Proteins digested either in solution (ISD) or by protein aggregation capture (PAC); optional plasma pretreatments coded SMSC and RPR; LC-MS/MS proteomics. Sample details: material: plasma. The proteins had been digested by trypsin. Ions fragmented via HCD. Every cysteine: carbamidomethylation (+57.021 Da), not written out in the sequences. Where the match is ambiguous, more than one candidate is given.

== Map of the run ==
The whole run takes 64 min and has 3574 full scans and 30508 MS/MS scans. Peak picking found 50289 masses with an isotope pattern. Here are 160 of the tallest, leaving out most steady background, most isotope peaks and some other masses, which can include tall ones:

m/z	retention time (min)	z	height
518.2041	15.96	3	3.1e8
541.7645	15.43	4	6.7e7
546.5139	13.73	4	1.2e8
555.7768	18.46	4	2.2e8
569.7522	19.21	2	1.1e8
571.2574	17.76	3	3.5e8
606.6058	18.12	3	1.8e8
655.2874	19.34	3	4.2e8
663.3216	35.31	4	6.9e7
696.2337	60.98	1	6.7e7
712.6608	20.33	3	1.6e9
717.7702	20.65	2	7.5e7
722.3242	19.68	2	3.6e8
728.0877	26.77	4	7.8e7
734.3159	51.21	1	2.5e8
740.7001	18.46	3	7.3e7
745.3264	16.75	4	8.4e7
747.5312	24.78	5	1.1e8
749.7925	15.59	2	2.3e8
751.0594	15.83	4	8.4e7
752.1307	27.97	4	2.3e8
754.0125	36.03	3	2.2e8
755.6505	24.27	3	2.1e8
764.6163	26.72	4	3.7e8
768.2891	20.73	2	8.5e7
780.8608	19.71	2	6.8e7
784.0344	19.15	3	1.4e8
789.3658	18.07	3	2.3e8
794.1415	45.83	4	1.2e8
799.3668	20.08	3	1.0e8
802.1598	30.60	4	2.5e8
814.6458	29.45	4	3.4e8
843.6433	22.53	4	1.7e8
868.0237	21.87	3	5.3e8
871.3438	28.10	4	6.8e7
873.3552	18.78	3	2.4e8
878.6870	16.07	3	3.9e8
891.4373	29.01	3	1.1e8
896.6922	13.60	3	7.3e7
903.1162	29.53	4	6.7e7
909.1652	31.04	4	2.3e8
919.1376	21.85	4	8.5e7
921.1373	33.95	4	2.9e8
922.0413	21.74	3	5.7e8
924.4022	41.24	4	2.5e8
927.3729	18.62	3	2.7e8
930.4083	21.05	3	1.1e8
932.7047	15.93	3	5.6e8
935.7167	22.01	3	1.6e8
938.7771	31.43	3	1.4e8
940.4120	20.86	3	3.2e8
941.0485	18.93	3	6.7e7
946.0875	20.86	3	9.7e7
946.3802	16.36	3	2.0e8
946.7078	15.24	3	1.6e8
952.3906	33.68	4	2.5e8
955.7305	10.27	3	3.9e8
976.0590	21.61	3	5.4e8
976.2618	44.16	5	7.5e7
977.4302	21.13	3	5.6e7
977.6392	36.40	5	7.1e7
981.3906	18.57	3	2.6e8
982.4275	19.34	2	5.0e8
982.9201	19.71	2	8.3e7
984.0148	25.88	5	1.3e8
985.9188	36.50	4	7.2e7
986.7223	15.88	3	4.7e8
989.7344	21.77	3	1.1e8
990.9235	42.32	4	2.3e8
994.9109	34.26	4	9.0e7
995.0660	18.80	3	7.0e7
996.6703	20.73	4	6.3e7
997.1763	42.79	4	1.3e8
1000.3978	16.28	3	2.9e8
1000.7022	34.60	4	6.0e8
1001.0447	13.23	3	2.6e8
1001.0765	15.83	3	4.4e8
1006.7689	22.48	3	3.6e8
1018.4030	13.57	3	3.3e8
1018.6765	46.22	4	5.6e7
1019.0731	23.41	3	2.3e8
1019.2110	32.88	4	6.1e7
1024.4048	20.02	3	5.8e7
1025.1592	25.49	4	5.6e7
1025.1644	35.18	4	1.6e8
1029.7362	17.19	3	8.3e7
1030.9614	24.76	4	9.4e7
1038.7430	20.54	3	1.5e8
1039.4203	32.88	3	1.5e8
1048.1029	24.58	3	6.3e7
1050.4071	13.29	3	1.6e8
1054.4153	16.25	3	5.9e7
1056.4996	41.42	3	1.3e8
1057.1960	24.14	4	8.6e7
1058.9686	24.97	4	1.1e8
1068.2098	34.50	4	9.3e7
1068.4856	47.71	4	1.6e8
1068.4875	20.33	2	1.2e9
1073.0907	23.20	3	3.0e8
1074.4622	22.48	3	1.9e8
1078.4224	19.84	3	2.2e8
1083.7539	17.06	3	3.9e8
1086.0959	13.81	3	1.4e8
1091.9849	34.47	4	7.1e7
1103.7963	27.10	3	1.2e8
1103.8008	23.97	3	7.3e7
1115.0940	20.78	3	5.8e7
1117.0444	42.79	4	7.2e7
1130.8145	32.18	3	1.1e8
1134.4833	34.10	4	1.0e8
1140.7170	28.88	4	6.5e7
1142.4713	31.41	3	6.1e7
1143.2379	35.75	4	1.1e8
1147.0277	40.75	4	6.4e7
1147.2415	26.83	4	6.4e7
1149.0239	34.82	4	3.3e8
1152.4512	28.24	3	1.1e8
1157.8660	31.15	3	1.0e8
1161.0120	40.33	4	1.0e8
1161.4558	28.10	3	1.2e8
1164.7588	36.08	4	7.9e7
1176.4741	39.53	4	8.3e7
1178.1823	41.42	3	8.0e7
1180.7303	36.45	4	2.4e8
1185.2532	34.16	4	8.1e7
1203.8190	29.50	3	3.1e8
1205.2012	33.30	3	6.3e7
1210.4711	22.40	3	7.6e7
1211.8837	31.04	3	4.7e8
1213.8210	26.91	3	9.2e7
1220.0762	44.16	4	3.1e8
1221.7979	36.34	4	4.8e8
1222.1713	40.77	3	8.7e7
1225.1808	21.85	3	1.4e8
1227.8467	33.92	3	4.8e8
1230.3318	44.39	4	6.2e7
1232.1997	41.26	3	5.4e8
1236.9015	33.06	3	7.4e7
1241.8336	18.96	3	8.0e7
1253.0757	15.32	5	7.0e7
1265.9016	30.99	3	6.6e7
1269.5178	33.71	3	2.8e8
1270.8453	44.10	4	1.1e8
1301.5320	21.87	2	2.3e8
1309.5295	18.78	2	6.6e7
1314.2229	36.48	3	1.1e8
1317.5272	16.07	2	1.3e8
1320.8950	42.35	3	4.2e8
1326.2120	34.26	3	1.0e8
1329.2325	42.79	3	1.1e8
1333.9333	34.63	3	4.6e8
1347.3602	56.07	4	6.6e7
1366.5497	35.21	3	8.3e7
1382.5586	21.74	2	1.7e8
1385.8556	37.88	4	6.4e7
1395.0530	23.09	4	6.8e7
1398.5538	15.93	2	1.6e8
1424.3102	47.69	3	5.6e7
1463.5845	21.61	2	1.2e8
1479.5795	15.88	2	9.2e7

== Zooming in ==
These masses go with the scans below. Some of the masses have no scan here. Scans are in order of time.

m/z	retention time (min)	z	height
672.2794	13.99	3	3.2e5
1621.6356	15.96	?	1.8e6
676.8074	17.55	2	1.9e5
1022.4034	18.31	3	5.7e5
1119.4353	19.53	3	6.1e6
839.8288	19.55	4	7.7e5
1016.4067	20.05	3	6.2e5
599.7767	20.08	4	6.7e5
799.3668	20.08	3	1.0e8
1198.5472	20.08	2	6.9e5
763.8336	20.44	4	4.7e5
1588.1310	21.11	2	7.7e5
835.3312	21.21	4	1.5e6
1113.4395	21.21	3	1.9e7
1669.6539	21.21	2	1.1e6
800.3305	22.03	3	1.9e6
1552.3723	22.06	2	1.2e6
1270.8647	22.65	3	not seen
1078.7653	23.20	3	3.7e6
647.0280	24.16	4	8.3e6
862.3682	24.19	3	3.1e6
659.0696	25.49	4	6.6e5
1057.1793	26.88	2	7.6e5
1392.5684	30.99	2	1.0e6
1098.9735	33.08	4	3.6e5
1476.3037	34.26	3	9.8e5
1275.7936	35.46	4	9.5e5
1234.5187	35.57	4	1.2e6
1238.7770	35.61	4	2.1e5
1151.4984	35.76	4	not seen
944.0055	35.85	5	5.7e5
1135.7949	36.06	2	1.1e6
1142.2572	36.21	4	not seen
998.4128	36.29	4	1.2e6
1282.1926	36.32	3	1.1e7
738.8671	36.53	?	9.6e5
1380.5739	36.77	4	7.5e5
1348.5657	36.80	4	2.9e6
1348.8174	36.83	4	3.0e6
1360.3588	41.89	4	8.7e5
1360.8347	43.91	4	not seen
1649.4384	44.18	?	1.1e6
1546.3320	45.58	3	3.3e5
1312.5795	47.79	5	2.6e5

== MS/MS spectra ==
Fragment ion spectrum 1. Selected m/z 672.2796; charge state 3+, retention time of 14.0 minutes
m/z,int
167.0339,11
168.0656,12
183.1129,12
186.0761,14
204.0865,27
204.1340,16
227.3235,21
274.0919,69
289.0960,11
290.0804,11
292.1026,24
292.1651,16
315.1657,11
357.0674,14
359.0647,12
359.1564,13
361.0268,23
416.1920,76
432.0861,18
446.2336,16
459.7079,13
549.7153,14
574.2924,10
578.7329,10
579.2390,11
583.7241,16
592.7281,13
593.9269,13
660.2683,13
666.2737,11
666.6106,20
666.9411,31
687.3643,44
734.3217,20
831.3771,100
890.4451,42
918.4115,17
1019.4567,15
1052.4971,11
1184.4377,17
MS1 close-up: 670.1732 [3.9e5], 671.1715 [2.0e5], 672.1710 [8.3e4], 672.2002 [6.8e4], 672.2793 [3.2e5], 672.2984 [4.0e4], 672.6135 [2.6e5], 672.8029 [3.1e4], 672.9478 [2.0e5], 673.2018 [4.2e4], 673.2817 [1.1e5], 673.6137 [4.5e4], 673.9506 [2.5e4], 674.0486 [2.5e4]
Proposed peptide: YKDGDQCETSPCQNQGK
ID confidence: firm
Competing matches: none found
Identified fragments: 204.13 (y2); 446.23 (y4); 574.29 (y5); 734.32 (y6); 831.38 (y7); 416.19 (y7^2); 918.41 (y8); 459.71 (y8^2); 1019.46 (y9); 292.17 (b2); 579.24 (b5); 592.73 (b10^2); 315.17 (y3-NH3); 359.16 (y6-NH3^2); 583.72 (b10-H2O^2); 666.27 (prec-H2O^3); 289.10 (QC internal); 290.08 (CE internal); 666.61 (prec-H2O^3 M+1); 666.94 (prec-H2O^3 M+2)

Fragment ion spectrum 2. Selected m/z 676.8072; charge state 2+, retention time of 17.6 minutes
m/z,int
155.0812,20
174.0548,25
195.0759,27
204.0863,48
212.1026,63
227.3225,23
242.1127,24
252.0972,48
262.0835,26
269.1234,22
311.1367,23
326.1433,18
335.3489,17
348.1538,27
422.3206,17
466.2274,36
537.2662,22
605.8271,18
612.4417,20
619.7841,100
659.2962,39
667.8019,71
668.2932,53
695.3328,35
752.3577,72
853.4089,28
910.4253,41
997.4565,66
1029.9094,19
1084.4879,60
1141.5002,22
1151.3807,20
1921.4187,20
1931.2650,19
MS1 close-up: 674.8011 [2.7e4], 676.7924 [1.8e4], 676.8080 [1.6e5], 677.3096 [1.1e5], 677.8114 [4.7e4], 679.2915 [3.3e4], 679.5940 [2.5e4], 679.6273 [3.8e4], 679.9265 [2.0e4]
Proposed peptide: none found

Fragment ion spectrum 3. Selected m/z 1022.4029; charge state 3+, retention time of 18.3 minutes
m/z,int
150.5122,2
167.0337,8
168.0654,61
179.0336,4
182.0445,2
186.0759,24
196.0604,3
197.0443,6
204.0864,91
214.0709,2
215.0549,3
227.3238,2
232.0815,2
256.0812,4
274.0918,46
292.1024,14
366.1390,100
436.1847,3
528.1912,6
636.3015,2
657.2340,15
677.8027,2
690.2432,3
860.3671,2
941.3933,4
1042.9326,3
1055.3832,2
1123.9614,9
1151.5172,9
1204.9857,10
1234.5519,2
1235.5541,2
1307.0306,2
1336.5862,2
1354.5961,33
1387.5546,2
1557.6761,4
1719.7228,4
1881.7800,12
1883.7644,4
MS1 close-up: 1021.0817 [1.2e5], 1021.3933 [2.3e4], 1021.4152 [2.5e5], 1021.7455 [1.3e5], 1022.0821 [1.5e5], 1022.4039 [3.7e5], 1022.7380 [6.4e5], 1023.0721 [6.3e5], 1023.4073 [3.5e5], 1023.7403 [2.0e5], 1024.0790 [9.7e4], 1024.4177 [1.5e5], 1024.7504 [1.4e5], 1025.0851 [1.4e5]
Proposed peptide: CIN[+1913.6770]QSICEK
ID confidence: good
Competing matches: none found
Identified fragments: 436.18 (y3); 636.30 (y5); 168.07 (HexNAc-2H2O); 186.08 (HexNAc-H2O); 204.09 (HexNAc); 274.09 (NeuAc-H2O); 292.10 (NeuAc); 366.14 (HexHexNAc); 528.19 (Hex2HexNAc); 657.23 (HexHexNAcNeuAc); 677.80 (Y1^2); 860.37 (Y3^2); 941.39 (Y4^2); 1151.52 (Y0); 1354.60 (Y1); 1557.68 (Y2); 1719.72 (Y3); 1881.78 (Y4)

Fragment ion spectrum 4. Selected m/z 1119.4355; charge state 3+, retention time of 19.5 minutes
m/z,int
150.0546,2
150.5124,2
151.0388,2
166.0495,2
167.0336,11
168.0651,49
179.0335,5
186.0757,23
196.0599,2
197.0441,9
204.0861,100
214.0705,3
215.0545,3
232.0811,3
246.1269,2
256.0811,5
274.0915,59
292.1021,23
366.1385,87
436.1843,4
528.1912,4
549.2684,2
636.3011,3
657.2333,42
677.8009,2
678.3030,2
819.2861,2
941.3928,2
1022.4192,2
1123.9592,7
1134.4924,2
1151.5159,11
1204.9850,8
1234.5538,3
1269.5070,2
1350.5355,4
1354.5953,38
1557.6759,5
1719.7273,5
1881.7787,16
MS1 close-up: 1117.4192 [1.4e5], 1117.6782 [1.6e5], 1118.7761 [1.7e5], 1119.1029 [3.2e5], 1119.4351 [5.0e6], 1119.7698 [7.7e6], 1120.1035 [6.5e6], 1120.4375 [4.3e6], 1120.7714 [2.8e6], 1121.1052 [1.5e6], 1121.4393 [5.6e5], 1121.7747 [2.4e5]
Proposed peptide: CIN[+2204.7724]QSICEK
ID confidence: good
Competing matches: none found
Identified fragments: 436.18 (y3); 549.27 (y4); 636.30 (y5); 246.13 (a2); 168.07 (HexNAc-2H2O); 186.08 (HexNAc-H2O); 204.09 (HexNAc); 274.09 (NeuAc-H2O); 292.10 (NeuAc); 366.14 (HexHexNAc); 528.19 (Hex2HexNAc); 657.23 (HexHexNAcNeuAc); 677.80 (Y1^2); 941.39 (Y4^2); 1022.42 (Y5^2); 1151.52 (Y0); 1354.60 (Y1); 1557.68 (Y2); 1719.73 (Y3); 1881.78 (Y4); 678.30 (Y1^2 M+1)

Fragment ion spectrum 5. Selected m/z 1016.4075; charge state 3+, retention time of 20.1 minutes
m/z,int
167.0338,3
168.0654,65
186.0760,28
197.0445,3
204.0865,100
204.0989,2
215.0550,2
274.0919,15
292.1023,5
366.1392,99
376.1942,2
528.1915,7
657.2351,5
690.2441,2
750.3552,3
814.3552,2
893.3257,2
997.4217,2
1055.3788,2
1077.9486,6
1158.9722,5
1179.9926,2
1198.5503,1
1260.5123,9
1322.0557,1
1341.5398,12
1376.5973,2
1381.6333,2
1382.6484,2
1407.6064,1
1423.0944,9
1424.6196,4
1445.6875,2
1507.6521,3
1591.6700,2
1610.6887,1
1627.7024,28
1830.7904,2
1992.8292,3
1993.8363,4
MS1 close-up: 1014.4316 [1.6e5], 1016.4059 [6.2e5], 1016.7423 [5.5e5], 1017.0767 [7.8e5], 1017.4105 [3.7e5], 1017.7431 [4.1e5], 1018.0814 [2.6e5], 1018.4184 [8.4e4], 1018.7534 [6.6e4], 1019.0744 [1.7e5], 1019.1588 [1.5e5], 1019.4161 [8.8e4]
Proposed peptide: no reliable match

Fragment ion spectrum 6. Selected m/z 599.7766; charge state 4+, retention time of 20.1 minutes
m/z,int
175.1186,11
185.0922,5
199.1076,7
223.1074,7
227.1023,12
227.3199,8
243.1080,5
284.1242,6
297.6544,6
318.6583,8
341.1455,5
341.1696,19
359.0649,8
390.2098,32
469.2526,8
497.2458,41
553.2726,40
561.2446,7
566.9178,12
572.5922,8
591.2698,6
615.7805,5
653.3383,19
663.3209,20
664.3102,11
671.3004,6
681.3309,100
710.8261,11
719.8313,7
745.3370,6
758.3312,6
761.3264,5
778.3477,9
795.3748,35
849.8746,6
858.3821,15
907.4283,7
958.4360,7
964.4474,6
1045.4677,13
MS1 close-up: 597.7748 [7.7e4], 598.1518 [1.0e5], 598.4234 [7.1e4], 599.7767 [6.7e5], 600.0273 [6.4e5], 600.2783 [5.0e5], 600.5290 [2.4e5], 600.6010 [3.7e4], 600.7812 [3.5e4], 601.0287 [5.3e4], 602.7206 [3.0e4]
Proposed peptide: RPGGEPSPEGTTGQSYNQYSQR
ID confidence: firm
Competing matches: none found
Identified fragments: 175.12 (y1); 390.21 (y3); 553.27 (y4); 795.37 (y6); 958.44 (y7); 1045.47 (y8); 615.78 (y10^2); 745.34 (y13^2); 497.25 (b5); 297.65 (b6^2); 681.33 (b7); 341.17 (b7^2); 907.43 (b9); 964.45 (b10); 719.83 (b15^2); 858.38 (b17^2); 778.35 (y6-NH3); 663.32 (b7-H2O); 664.31 (b7-NH3); 710.83 (b15-H2O^2); 849.87 (b17-NH3^2); 469.25 (a5); 653.34 (a7); 185.09 (PS internal); 199.11 (EP-CO internal); 227.10 (EP internal); 243.11 (NQ internal); 284.12 (GEP internal); 341.15 (PGGE internal)

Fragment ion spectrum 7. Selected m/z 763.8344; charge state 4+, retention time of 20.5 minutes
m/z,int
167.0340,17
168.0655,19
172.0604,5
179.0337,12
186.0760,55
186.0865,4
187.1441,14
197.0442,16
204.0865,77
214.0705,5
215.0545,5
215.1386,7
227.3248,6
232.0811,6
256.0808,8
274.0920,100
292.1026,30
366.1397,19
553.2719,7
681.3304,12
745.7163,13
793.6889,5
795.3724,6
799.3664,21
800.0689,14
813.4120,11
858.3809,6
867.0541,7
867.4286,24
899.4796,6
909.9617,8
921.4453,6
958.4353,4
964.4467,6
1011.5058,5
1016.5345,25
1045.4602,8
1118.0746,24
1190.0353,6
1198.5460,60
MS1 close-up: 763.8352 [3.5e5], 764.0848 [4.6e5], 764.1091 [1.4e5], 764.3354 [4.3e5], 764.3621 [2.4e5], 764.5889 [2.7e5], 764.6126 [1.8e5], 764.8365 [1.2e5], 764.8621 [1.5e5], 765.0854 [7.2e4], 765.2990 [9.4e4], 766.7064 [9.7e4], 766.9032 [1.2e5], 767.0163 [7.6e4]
Proposed peptide: none found

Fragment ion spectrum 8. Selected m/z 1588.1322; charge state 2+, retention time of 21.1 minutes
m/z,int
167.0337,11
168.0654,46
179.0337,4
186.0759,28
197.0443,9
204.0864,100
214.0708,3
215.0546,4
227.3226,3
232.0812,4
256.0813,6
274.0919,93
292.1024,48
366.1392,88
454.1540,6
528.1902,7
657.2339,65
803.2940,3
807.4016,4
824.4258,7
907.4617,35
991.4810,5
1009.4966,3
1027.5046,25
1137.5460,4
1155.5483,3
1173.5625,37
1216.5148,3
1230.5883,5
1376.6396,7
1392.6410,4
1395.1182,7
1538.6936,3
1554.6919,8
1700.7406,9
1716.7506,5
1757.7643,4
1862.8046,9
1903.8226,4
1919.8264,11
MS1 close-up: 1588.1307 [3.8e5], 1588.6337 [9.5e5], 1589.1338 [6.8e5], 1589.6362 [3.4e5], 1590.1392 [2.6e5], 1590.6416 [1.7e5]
Proposed peptide: not identified

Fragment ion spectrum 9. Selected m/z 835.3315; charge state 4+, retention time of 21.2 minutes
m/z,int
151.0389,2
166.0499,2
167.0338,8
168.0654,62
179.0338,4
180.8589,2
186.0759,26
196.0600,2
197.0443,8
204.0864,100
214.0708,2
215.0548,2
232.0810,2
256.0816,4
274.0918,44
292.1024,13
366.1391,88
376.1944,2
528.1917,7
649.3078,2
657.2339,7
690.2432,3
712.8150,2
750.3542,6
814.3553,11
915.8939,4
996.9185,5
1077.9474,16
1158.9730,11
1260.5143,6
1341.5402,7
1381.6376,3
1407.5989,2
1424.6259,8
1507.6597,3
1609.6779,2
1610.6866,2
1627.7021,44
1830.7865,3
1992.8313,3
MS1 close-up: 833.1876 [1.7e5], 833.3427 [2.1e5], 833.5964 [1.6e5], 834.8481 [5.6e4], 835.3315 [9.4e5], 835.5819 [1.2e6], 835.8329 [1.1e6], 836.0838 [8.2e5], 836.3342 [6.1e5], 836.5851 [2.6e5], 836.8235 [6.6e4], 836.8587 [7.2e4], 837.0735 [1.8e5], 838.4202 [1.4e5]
Proposed peptide: MDGASN[+1913.6770]VTCINSR
ID confidence: good
Competing matches: none found
Identified fragments: 376.19 (y3); 649.31 (y5); 750.35 (y6); 168.07 (HexNAc-2H2O); 186.08 (HexNAc-H2O); 204.09 (HexNAc); 274.09 (NeuAc-H2O); 292.10 (NeuAc); 366.14 (HexHexNAc); 528.19 (Hex2HexNAc); 657.23 (HexHexNAcNeuAc); 712.82 (Y0^2); 814.36 (Y1^2); 915.89 (Y2^2); 996.92 (Y3^2); 1077.95 (Y4^2); 1158.97 (Y5^2); 1424.63 (Y0); 1627.70 (Y1); 1830.79 (Y2); 1992.83 (Y3)

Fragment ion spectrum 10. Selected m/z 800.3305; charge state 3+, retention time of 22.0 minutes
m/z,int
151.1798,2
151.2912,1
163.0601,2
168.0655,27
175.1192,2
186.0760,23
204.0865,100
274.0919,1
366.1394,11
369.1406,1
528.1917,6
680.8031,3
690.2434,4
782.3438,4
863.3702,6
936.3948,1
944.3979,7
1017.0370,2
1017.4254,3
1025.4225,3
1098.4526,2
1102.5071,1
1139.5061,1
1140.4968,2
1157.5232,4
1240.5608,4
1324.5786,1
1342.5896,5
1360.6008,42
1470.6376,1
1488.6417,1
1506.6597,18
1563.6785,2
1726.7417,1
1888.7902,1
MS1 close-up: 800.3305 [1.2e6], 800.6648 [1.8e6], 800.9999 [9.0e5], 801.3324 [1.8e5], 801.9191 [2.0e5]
Proposed peptide: not identified

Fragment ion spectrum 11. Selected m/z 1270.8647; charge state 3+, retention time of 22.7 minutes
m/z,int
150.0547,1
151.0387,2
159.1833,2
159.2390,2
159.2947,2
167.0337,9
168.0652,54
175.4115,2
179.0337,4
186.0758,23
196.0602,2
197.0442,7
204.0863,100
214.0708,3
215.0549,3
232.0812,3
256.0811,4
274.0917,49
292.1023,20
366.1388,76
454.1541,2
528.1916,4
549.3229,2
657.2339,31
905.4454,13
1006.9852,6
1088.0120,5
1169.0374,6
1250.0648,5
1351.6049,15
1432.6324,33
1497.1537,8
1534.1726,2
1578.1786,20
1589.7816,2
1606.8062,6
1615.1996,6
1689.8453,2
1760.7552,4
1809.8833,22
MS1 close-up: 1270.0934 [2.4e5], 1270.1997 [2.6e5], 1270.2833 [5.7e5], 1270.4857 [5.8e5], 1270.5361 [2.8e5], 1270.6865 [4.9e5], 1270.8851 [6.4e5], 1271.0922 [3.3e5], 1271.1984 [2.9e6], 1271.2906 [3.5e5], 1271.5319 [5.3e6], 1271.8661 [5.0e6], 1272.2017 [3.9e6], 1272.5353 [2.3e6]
Proposed peptide: unidentified

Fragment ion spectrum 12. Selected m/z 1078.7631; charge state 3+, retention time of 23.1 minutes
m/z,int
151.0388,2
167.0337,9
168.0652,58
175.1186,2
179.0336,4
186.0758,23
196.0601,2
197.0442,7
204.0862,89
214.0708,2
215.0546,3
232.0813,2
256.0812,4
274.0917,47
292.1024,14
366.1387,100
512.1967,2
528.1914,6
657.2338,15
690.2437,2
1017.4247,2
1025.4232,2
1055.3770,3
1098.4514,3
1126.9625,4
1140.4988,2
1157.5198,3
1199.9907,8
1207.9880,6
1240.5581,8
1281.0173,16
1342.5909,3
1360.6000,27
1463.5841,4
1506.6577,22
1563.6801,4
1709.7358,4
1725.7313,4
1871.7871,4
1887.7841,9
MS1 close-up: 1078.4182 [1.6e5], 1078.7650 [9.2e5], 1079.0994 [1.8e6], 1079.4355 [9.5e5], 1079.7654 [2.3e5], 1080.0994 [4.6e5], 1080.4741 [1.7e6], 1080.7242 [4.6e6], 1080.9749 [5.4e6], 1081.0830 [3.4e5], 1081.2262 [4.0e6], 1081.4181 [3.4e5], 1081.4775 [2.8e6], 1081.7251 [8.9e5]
Proposed peptide: unidentified

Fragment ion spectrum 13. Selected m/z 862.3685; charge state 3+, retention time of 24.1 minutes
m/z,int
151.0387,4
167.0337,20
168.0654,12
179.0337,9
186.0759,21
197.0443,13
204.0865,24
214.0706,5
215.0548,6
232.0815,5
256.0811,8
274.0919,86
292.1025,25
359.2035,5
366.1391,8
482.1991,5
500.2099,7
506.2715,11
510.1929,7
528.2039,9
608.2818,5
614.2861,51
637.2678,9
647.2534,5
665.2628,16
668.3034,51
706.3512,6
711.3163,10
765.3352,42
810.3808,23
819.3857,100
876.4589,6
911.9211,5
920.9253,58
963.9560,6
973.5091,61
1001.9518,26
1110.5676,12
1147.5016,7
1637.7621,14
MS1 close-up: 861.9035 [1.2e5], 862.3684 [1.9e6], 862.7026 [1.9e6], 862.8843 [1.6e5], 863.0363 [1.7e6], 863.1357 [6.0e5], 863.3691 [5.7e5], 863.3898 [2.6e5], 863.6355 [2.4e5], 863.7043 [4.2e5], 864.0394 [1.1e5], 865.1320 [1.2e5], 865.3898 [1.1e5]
Proposed peptide: ESSSHHPGIAEFPSR with O-linked sugar of composition HexNAc1Hex1NeuAc2 (+947.323 Da) (unlocalised)
ID confidence: good
Competing matches: none found
Identified fragments: 359.20 (y3); 506.27 (y4); 706.35 (y6); 876.46 (y8); 973.51 (y9); 1110.57 (y10); 528.20 (b5); 665.26 (b6); 510.19 (b5-H2O); 647.25 (b6-H2O); 500.21 (a5); 637.27 (a6); 168.07 (HexNAc-2H2O); 186.08 (HexNAc-H2O); 204.09 (HexNAc); 274.09 (NeuAc-H2O); 292.10 (NeuAc); 366.14 (HexHexNAc); 614.29 (Y1^3); 819.39 (Y0^2); 920.93 (Y1^2); 1637.76 (Y0)

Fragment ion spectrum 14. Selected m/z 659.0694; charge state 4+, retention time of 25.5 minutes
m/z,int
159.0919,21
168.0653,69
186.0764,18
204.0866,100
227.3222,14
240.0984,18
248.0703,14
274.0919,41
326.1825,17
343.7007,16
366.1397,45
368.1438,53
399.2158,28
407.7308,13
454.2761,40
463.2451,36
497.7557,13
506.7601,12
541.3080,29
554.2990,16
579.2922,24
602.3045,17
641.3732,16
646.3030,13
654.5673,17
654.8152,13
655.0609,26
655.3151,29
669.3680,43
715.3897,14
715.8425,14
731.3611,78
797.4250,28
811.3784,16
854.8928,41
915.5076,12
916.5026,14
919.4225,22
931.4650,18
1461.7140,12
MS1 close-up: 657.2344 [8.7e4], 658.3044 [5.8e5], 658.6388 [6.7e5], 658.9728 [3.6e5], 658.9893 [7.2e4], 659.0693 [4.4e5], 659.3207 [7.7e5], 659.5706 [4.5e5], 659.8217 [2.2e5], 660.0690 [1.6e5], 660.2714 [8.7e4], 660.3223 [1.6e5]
Proposed peptide: RPTVSQQQSCPTCSTSLLNGHFK
ID confidence: good
Competing matches: none found
Identified fragments: 602.30 (y5); 715.39 (y6); 915.51 (y8); 1461.71 (y13); 731.36 (y13^2); 811.38 (y14^2); 854.89 (y15^2); 454.28 (b4); 541.31 (b5); 669.37 (b6); 797.43 (b7); 399.22 (b7^2); 463.25 (b8^2); 506.76 (b9^2); 326.18 (b6-H2O^2); 497.76 (b9-H2O^2); 641.37 (a6); 654.57 (prec-H2O^4); 654.82 (prec-NH3^4); 248.07 (SC internal); 655.06 (prec-NH3^4 M+1); 655.32 (prec-NH3^4 M+2)

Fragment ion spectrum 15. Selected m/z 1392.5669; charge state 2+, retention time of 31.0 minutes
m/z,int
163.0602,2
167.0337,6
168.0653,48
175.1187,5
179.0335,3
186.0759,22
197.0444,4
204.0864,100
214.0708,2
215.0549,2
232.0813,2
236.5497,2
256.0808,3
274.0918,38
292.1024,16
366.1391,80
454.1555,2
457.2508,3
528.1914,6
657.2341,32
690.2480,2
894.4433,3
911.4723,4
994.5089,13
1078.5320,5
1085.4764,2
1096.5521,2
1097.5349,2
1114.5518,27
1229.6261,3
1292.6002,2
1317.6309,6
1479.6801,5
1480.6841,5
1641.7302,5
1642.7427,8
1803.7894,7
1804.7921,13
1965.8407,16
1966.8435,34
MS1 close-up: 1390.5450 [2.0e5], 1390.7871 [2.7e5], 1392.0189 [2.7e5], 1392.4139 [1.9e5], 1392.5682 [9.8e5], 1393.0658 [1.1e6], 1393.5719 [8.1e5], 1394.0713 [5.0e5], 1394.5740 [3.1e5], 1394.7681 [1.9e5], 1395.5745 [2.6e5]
Proposed peptide: none found

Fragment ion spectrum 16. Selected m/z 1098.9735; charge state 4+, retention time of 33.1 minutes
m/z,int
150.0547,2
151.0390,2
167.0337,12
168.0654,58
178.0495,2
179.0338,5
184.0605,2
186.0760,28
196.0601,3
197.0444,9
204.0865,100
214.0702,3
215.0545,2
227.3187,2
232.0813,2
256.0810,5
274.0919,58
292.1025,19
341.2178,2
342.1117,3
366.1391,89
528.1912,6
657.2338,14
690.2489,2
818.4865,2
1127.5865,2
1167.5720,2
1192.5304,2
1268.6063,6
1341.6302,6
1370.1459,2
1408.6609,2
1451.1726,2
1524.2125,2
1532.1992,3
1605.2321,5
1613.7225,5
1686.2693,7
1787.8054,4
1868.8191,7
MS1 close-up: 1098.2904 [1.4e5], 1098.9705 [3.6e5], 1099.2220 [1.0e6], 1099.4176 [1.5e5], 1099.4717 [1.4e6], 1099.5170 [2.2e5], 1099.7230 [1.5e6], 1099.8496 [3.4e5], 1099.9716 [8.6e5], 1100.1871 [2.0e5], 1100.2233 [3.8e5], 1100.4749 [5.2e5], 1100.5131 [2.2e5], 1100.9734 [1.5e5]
Proposed peptide: unassigned

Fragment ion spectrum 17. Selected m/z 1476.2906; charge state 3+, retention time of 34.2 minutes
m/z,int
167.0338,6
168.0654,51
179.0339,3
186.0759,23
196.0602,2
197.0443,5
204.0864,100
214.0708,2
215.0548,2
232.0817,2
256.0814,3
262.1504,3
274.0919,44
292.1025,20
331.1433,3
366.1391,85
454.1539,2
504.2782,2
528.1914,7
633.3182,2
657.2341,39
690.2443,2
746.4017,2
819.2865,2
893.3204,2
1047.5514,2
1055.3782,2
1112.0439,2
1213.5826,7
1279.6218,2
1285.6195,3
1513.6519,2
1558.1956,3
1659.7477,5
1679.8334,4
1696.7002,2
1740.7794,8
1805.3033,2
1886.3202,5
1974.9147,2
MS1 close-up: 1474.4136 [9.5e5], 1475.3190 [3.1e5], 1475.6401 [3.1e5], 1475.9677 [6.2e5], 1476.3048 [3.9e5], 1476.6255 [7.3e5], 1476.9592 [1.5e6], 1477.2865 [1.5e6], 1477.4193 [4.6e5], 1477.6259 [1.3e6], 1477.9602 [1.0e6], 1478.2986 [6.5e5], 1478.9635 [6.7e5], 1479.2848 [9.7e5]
Proposed peptide: no reliable match

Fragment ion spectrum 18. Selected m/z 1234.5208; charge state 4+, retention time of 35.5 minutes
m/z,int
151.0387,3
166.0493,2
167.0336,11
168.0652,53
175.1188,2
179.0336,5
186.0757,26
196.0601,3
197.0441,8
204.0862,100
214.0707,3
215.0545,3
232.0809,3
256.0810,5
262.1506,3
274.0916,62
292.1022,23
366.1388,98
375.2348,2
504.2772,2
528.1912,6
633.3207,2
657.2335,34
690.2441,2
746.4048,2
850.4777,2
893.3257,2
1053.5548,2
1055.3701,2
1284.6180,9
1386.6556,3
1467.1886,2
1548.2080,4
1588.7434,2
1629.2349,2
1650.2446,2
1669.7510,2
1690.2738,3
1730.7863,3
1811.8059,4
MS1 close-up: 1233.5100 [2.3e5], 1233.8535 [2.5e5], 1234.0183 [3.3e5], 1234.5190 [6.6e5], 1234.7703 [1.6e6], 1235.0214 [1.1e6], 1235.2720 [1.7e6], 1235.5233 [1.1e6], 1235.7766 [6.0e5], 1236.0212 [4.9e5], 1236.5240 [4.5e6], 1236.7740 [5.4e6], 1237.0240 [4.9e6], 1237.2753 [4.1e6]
Proposed peptide: AALAAFNAQNN[+2569.9046]GSNFQLEEISR
ID confidence: good
Competing matches: none found
Identified fragments: 175.12 (y1); 262.15 (y2); 375.23 (y3); 504.28 (y4); 633.32 (y5); 746.40 (y6); 168.07 (HexNAc-2H2O); 186.08 (HexNAc-H2O); 204.09 (HexNAc); 274.09 (NeuAc-H2O); 292.10 (NeuAc); 366.14 (HexHexNAc); 528.19 (Hex2HexNAc); 657.23 (HexHexNAcNeuAc); 1284.62 (Y1^2); 1467.19 (Y3^2); 1548.21 (Y4^2); 1629.23 (Y5^2)

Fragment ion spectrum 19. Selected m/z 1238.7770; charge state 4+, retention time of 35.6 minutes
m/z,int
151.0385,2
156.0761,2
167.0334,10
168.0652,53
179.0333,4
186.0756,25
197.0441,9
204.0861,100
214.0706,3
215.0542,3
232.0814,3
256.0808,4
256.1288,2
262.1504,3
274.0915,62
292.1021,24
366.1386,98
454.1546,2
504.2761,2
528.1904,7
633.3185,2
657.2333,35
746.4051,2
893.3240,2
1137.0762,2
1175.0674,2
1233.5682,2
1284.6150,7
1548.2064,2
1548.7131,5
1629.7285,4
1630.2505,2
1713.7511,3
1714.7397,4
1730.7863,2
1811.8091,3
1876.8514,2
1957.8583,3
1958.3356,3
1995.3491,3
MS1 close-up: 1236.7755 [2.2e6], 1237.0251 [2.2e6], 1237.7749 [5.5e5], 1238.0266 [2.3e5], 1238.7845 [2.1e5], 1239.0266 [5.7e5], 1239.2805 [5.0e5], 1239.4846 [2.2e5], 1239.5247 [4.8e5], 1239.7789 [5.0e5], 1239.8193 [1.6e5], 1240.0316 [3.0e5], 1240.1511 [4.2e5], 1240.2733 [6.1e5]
Proposed peptide: no confident match

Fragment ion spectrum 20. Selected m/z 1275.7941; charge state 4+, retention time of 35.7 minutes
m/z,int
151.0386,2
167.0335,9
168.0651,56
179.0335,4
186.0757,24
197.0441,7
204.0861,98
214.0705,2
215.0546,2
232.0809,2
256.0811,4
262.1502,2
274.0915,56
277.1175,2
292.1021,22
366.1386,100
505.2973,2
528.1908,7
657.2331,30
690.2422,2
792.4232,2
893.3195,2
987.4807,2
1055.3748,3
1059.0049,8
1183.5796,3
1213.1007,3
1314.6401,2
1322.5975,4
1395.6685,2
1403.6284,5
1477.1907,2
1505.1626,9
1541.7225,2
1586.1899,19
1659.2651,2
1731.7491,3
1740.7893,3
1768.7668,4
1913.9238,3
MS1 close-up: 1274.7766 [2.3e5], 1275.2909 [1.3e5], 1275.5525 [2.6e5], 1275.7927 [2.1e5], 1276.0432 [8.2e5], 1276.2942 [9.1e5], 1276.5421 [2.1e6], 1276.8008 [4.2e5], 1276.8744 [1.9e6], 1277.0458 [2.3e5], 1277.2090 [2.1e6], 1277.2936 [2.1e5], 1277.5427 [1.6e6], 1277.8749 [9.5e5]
Proposed peptide: no reliable match

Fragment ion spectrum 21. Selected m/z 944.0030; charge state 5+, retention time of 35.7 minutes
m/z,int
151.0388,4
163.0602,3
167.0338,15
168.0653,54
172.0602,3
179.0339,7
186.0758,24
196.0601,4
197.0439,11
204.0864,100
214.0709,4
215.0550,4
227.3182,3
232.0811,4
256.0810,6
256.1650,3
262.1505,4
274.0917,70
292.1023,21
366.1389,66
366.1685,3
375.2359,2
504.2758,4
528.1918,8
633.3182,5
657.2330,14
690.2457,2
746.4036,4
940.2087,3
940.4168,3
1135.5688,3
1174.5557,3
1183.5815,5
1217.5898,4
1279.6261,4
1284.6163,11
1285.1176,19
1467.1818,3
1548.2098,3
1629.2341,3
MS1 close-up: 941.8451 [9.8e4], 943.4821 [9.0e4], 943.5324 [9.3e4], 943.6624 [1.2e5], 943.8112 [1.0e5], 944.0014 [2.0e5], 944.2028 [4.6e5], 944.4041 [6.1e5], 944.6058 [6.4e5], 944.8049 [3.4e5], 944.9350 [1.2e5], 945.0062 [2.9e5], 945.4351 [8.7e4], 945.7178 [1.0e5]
Proposed peptide: AALAAFNAQNNGSNFQLEEISR with an N-glycan of about 2351 Da, composition not settled
ID confidence: good
Competing matches: none found
Identified fragments: 262.15 (y2); 375.24 (y3); 504.28 (y4); 633.32 (y5); 746.40 (y6); 1135.57 (y9); 1279.63 (y11); 256.17 (b3); 168.07 (HexNAc-2H2O); 186.08 (HexNAc-H2O); 204.09 (HexNAc); 366.14 (HexHexNAc); 528.19 (Hex2HexNAc); 1284.62 (Y1^2); 1467.18 (Y3^2); 1548.21 (Y4^2); 1629.23 (Y5^2); 1285.12 (Y1^2 M+1)

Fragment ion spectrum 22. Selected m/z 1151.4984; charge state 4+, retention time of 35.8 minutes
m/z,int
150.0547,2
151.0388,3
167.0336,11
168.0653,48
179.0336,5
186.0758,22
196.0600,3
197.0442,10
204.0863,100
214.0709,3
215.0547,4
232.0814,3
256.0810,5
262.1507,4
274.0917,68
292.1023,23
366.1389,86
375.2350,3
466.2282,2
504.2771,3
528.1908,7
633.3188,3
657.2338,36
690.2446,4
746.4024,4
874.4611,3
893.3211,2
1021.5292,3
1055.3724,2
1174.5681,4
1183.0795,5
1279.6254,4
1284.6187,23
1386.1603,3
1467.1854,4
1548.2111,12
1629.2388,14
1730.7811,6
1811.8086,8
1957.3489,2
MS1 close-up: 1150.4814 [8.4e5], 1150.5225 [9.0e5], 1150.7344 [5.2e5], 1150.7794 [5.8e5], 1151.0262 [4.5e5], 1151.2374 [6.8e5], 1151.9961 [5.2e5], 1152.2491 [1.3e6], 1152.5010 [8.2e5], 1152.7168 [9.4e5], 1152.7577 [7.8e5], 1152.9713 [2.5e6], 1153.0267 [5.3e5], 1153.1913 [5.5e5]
Proposed peptide: AALAAFNAQNNGSNFQLEEISR plus an N-glycan near 2238 Da; its composition is open
ID confidence: good
Competing matches: none found
Identified fragments: 262.15 (y2); 375.24 (y3); 504.28 (y4); 633.32 (y5); 746.40 (y6); 874.46 (y7); 1021.53 (y8); 1279.63 (y11); 168.07 (HexNAc-2H2O); 186.08 (HexNAc-H2O); 204.09 (HexNAc); 274.09 (NeuAc-H2O); 292.10 (NeuAc); 366.14 (HexHexNAc); 528.19 (Hex2HexNAc); 657.23 (HexHexNAcNeuAc); 1183.08 (Y0^2); 1284.62 (Y1^2); 1386.16 (Y2^2); 1467.19 (Y3^2); 1548.21 (Y4^2); 1629.24 (Y5^2)

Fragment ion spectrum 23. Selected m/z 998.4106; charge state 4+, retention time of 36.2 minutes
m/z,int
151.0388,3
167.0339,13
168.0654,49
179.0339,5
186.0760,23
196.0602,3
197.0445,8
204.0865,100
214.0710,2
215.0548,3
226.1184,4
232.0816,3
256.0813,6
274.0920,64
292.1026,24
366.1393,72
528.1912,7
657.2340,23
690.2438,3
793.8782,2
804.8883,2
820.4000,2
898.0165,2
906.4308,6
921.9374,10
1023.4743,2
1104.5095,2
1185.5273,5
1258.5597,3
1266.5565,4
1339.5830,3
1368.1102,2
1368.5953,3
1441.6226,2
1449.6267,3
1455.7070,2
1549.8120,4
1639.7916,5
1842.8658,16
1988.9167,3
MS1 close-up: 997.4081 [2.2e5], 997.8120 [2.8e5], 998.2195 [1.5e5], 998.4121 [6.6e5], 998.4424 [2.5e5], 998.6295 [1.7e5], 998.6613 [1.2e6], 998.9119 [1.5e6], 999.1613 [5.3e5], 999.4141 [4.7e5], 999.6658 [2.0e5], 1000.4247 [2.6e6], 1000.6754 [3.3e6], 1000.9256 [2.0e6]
Proposed peptide: unassigned

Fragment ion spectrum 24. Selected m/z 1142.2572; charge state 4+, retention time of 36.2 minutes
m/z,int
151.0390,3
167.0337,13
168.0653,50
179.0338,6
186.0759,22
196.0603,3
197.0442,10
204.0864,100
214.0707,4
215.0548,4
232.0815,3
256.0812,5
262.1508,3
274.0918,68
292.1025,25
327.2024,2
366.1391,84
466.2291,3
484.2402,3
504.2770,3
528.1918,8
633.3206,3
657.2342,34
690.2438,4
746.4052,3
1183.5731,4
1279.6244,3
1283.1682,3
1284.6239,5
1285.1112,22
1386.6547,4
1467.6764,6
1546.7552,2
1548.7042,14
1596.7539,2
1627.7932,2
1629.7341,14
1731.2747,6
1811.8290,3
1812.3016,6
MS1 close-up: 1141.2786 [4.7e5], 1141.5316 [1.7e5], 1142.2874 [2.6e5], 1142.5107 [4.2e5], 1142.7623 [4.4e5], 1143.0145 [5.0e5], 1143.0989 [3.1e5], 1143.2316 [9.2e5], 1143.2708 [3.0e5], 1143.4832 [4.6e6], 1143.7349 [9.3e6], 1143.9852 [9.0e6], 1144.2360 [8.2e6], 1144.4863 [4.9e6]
Proposed peptide: unidentified

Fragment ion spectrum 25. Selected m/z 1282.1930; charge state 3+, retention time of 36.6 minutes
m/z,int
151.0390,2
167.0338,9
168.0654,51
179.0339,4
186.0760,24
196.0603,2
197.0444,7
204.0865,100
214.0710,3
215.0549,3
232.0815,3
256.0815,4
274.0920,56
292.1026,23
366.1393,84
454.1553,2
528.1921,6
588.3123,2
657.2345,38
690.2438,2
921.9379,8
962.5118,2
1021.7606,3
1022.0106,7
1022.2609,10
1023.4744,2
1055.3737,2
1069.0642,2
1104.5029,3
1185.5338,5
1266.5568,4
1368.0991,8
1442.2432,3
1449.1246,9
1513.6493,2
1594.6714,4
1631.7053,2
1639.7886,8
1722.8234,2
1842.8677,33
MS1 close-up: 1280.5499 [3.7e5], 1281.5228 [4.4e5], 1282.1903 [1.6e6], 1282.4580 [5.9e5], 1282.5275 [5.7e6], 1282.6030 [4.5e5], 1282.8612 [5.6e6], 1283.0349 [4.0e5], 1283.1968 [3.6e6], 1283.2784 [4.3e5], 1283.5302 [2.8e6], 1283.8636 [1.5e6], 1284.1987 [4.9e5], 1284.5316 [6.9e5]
Proposed peptide: unknown

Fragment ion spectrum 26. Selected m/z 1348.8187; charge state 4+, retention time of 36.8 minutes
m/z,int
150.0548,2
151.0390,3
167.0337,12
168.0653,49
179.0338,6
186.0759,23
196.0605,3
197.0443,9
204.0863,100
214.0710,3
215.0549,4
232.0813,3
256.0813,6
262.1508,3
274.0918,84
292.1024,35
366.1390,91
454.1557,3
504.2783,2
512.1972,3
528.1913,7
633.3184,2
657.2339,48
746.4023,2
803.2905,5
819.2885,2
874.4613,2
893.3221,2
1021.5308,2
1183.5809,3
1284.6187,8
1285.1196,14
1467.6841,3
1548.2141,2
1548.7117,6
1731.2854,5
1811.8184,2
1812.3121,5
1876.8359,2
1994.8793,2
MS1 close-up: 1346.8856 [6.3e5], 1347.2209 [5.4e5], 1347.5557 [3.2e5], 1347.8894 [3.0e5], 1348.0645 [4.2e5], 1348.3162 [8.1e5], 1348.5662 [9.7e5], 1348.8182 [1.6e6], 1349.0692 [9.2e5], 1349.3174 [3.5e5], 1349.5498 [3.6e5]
Proposed peptide: AALAAFNAQNNGSNFQLEEISR, glycosylated (about 3026 Da of glycan, composition uncertain), taking the precursor as the M+1 isotope peak
ID confidence: good
Competing matches: none found
Identified fragments: 262.15 (y2); 504.28 (y4); 633.32 (y5); 746.40 (y6); 874.46 (y7); 1021.53 (y8); 168.07 (HexNAc-2H2O); 186.08 (HexNAc-H2O); 204.09 (HexNAc); 366.14 (HexHexNAc); 512.20 (HexHexNAcFuc); 528.19 (Hex2HexNAc); 1284.62 (Y1^2); 1548.21 (Y4^2); 1285.12 (Y1^2 M+1); 1548.71 (Y4^2 M+1)

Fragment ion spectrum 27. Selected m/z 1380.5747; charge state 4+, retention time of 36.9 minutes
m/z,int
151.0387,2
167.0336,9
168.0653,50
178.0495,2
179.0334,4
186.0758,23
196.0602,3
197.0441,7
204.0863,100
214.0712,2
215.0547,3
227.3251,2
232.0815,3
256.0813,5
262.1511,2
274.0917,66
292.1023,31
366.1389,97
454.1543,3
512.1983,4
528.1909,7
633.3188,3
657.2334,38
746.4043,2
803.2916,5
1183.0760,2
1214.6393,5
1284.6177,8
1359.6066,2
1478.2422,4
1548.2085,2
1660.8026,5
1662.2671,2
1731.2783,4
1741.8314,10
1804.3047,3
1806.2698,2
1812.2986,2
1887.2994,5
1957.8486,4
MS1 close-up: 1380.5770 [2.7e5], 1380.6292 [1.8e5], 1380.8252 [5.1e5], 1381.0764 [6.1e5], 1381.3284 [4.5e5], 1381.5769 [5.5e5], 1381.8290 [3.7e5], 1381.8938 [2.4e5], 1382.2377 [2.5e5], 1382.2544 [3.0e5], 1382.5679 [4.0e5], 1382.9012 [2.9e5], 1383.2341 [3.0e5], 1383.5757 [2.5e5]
Proposed peptide: no reliable match

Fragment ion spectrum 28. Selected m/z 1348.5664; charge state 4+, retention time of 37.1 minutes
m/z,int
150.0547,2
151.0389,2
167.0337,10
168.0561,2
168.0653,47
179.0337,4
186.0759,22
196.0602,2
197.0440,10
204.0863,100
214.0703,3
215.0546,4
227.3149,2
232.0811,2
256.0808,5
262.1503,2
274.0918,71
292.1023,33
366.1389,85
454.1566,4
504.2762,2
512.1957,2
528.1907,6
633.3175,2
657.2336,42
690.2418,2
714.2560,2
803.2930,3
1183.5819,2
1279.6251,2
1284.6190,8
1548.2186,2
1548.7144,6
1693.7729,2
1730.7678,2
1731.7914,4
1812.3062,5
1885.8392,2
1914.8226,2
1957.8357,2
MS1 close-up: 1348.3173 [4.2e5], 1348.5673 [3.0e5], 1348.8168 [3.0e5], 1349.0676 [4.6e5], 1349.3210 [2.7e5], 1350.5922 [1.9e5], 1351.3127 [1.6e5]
Proposed peptide: none found

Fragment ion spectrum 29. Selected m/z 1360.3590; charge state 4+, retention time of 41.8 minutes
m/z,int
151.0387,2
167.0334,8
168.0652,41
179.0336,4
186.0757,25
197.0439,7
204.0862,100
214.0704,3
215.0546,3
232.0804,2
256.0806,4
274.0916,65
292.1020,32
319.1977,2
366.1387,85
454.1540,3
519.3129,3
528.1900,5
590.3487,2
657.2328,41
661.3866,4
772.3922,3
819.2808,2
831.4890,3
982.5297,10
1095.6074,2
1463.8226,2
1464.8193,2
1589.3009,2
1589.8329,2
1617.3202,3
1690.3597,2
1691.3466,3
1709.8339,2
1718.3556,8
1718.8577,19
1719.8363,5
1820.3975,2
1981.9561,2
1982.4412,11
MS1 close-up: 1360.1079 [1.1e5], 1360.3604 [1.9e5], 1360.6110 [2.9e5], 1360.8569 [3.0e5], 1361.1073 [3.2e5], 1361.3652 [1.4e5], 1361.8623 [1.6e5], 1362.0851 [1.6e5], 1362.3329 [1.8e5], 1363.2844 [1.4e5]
Proposed peptide: unknown

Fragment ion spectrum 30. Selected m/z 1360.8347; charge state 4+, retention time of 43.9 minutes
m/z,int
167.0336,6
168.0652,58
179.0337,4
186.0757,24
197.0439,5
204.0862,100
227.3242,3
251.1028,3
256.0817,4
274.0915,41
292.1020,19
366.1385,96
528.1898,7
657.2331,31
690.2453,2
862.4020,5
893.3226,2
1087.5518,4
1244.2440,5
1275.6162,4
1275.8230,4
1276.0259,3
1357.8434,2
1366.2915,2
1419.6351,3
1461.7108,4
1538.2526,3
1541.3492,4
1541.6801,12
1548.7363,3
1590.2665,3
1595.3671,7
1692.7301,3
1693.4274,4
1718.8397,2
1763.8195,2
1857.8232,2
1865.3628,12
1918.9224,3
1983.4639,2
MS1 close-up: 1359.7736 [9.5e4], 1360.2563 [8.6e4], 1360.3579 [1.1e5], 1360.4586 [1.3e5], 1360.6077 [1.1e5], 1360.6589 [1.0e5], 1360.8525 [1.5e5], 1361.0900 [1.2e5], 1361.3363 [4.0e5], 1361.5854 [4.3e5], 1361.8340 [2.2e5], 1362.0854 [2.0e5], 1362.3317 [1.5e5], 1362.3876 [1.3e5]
Proposed peptide: no peptide assigned

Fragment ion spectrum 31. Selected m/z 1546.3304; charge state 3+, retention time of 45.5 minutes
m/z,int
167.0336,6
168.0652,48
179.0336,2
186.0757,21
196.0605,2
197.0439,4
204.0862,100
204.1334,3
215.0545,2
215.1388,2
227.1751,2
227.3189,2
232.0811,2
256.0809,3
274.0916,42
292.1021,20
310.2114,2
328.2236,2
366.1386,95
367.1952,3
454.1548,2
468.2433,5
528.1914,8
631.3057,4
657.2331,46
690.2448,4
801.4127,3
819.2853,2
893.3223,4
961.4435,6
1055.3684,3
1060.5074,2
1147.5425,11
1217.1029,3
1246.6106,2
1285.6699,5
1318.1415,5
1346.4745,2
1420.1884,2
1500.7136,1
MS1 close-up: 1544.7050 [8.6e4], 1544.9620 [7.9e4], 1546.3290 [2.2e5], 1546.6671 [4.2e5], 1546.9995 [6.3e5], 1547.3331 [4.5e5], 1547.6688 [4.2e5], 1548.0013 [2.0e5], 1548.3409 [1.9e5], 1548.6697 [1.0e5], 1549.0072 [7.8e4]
Proposed peptide: not identified

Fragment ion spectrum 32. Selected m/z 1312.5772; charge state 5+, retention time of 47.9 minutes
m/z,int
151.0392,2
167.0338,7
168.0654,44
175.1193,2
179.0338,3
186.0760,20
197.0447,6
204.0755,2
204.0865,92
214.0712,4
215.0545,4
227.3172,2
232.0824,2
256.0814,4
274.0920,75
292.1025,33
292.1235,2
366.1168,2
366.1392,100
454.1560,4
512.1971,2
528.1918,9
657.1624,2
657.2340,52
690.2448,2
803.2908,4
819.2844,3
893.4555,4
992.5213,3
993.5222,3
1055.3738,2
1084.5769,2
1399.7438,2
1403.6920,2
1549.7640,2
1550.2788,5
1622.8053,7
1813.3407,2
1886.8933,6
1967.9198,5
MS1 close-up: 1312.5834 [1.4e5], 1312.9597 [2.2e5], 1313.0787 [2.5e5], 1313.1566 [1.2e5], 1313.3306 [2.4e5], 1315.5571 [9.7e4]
Proposed peptide: no confident match

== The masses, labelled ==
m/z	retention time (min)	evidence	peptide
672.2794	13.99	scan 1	YKDGDQCETSPCQNQGK
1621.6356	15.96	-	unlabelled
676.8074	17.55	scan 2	unlabelled
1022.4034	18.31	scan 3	CIN[+1913.6770]QSICEK
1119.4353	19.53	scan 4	CIN[+2204.7724]QSICEK
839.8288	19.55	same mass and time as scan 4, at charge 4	CIN[+2204.7724]QSICEK
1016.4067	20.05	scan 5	unlabelled
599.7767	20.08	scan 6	RPGGEPSPEGTTGQSYNQYSQR
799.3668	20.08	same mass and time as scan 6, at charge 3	RPGGEPSPEGTTGQSYNQYSQR
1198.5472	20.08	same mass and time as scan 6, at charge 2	RPGGEPSPEGTTGQSYNQYSQR
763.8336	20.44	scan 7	unlabelled
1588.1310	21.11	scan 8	unlabelled
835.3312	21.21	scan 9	MDGASN[+1913.6770]VTCINSR
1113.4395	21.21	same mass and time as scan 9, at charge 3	MDGASN[+1913.6770]VTCINSR
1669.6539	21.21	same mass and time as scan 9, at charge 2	MDGASN[+1913.6770]VTCINSR
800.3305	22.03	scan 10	unlabelled
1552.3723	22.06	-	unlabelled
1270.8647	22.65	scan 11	unlabelled
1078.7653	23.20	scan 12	unlabelled
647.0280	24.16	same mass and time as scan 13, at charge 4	ESSSHHPGIAEFPSR + O-linked sugar of composition HexNAc1Hex1NeuAc2 (+947.323 Da) (site open)
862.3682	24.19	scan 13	ESSSHHPGIAEFPSR + O-linked sugar of composition HexNAc1Hex1NeuAc2 (+947.323 Da) (site open)
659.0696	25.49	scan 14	RPTVSQQQSCPTCSTSLLNGHFK
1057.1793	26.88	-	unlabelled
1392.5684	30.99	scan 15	unlabelled
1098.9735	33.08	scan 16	unlabelled
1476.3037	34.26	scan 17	unlabelled
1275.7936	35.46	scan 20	unlabelled
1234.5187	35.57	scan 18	AALAAFNAQNN[+2569.9046]GSNFQLEEISR
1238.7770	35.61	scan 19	unlabelled
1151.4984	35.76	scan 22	AALAAFNAQNNGSNFQLEEISR, glycosylated (about 2238 Da of glycan, composition uncertain)
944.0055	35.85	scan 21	AALAAFNAQNNGSNFQLEEISR carrying about 2351 Da of N-glycan of unsettled composition
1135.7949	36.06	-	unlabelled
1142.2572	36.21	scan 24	unlabelled
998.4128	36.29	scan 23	unlabelled
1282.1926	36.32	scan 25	unlabelled
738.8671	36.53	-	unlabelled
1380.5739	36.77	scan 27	unlabelled
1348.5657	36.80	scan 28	unlabelled
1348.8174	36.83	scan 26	AALAAFNAQNNGSNFQLEEISR carrying about 3026 Da of N-glycan of unsettled composition, taking the precursor as the M+1 isotope peak
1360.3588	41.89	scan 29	unlabelled
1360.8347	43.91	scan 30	unlabelled
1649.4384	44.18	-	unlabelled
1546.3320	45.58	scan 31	unlabelled
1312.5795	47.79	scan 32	unlabelled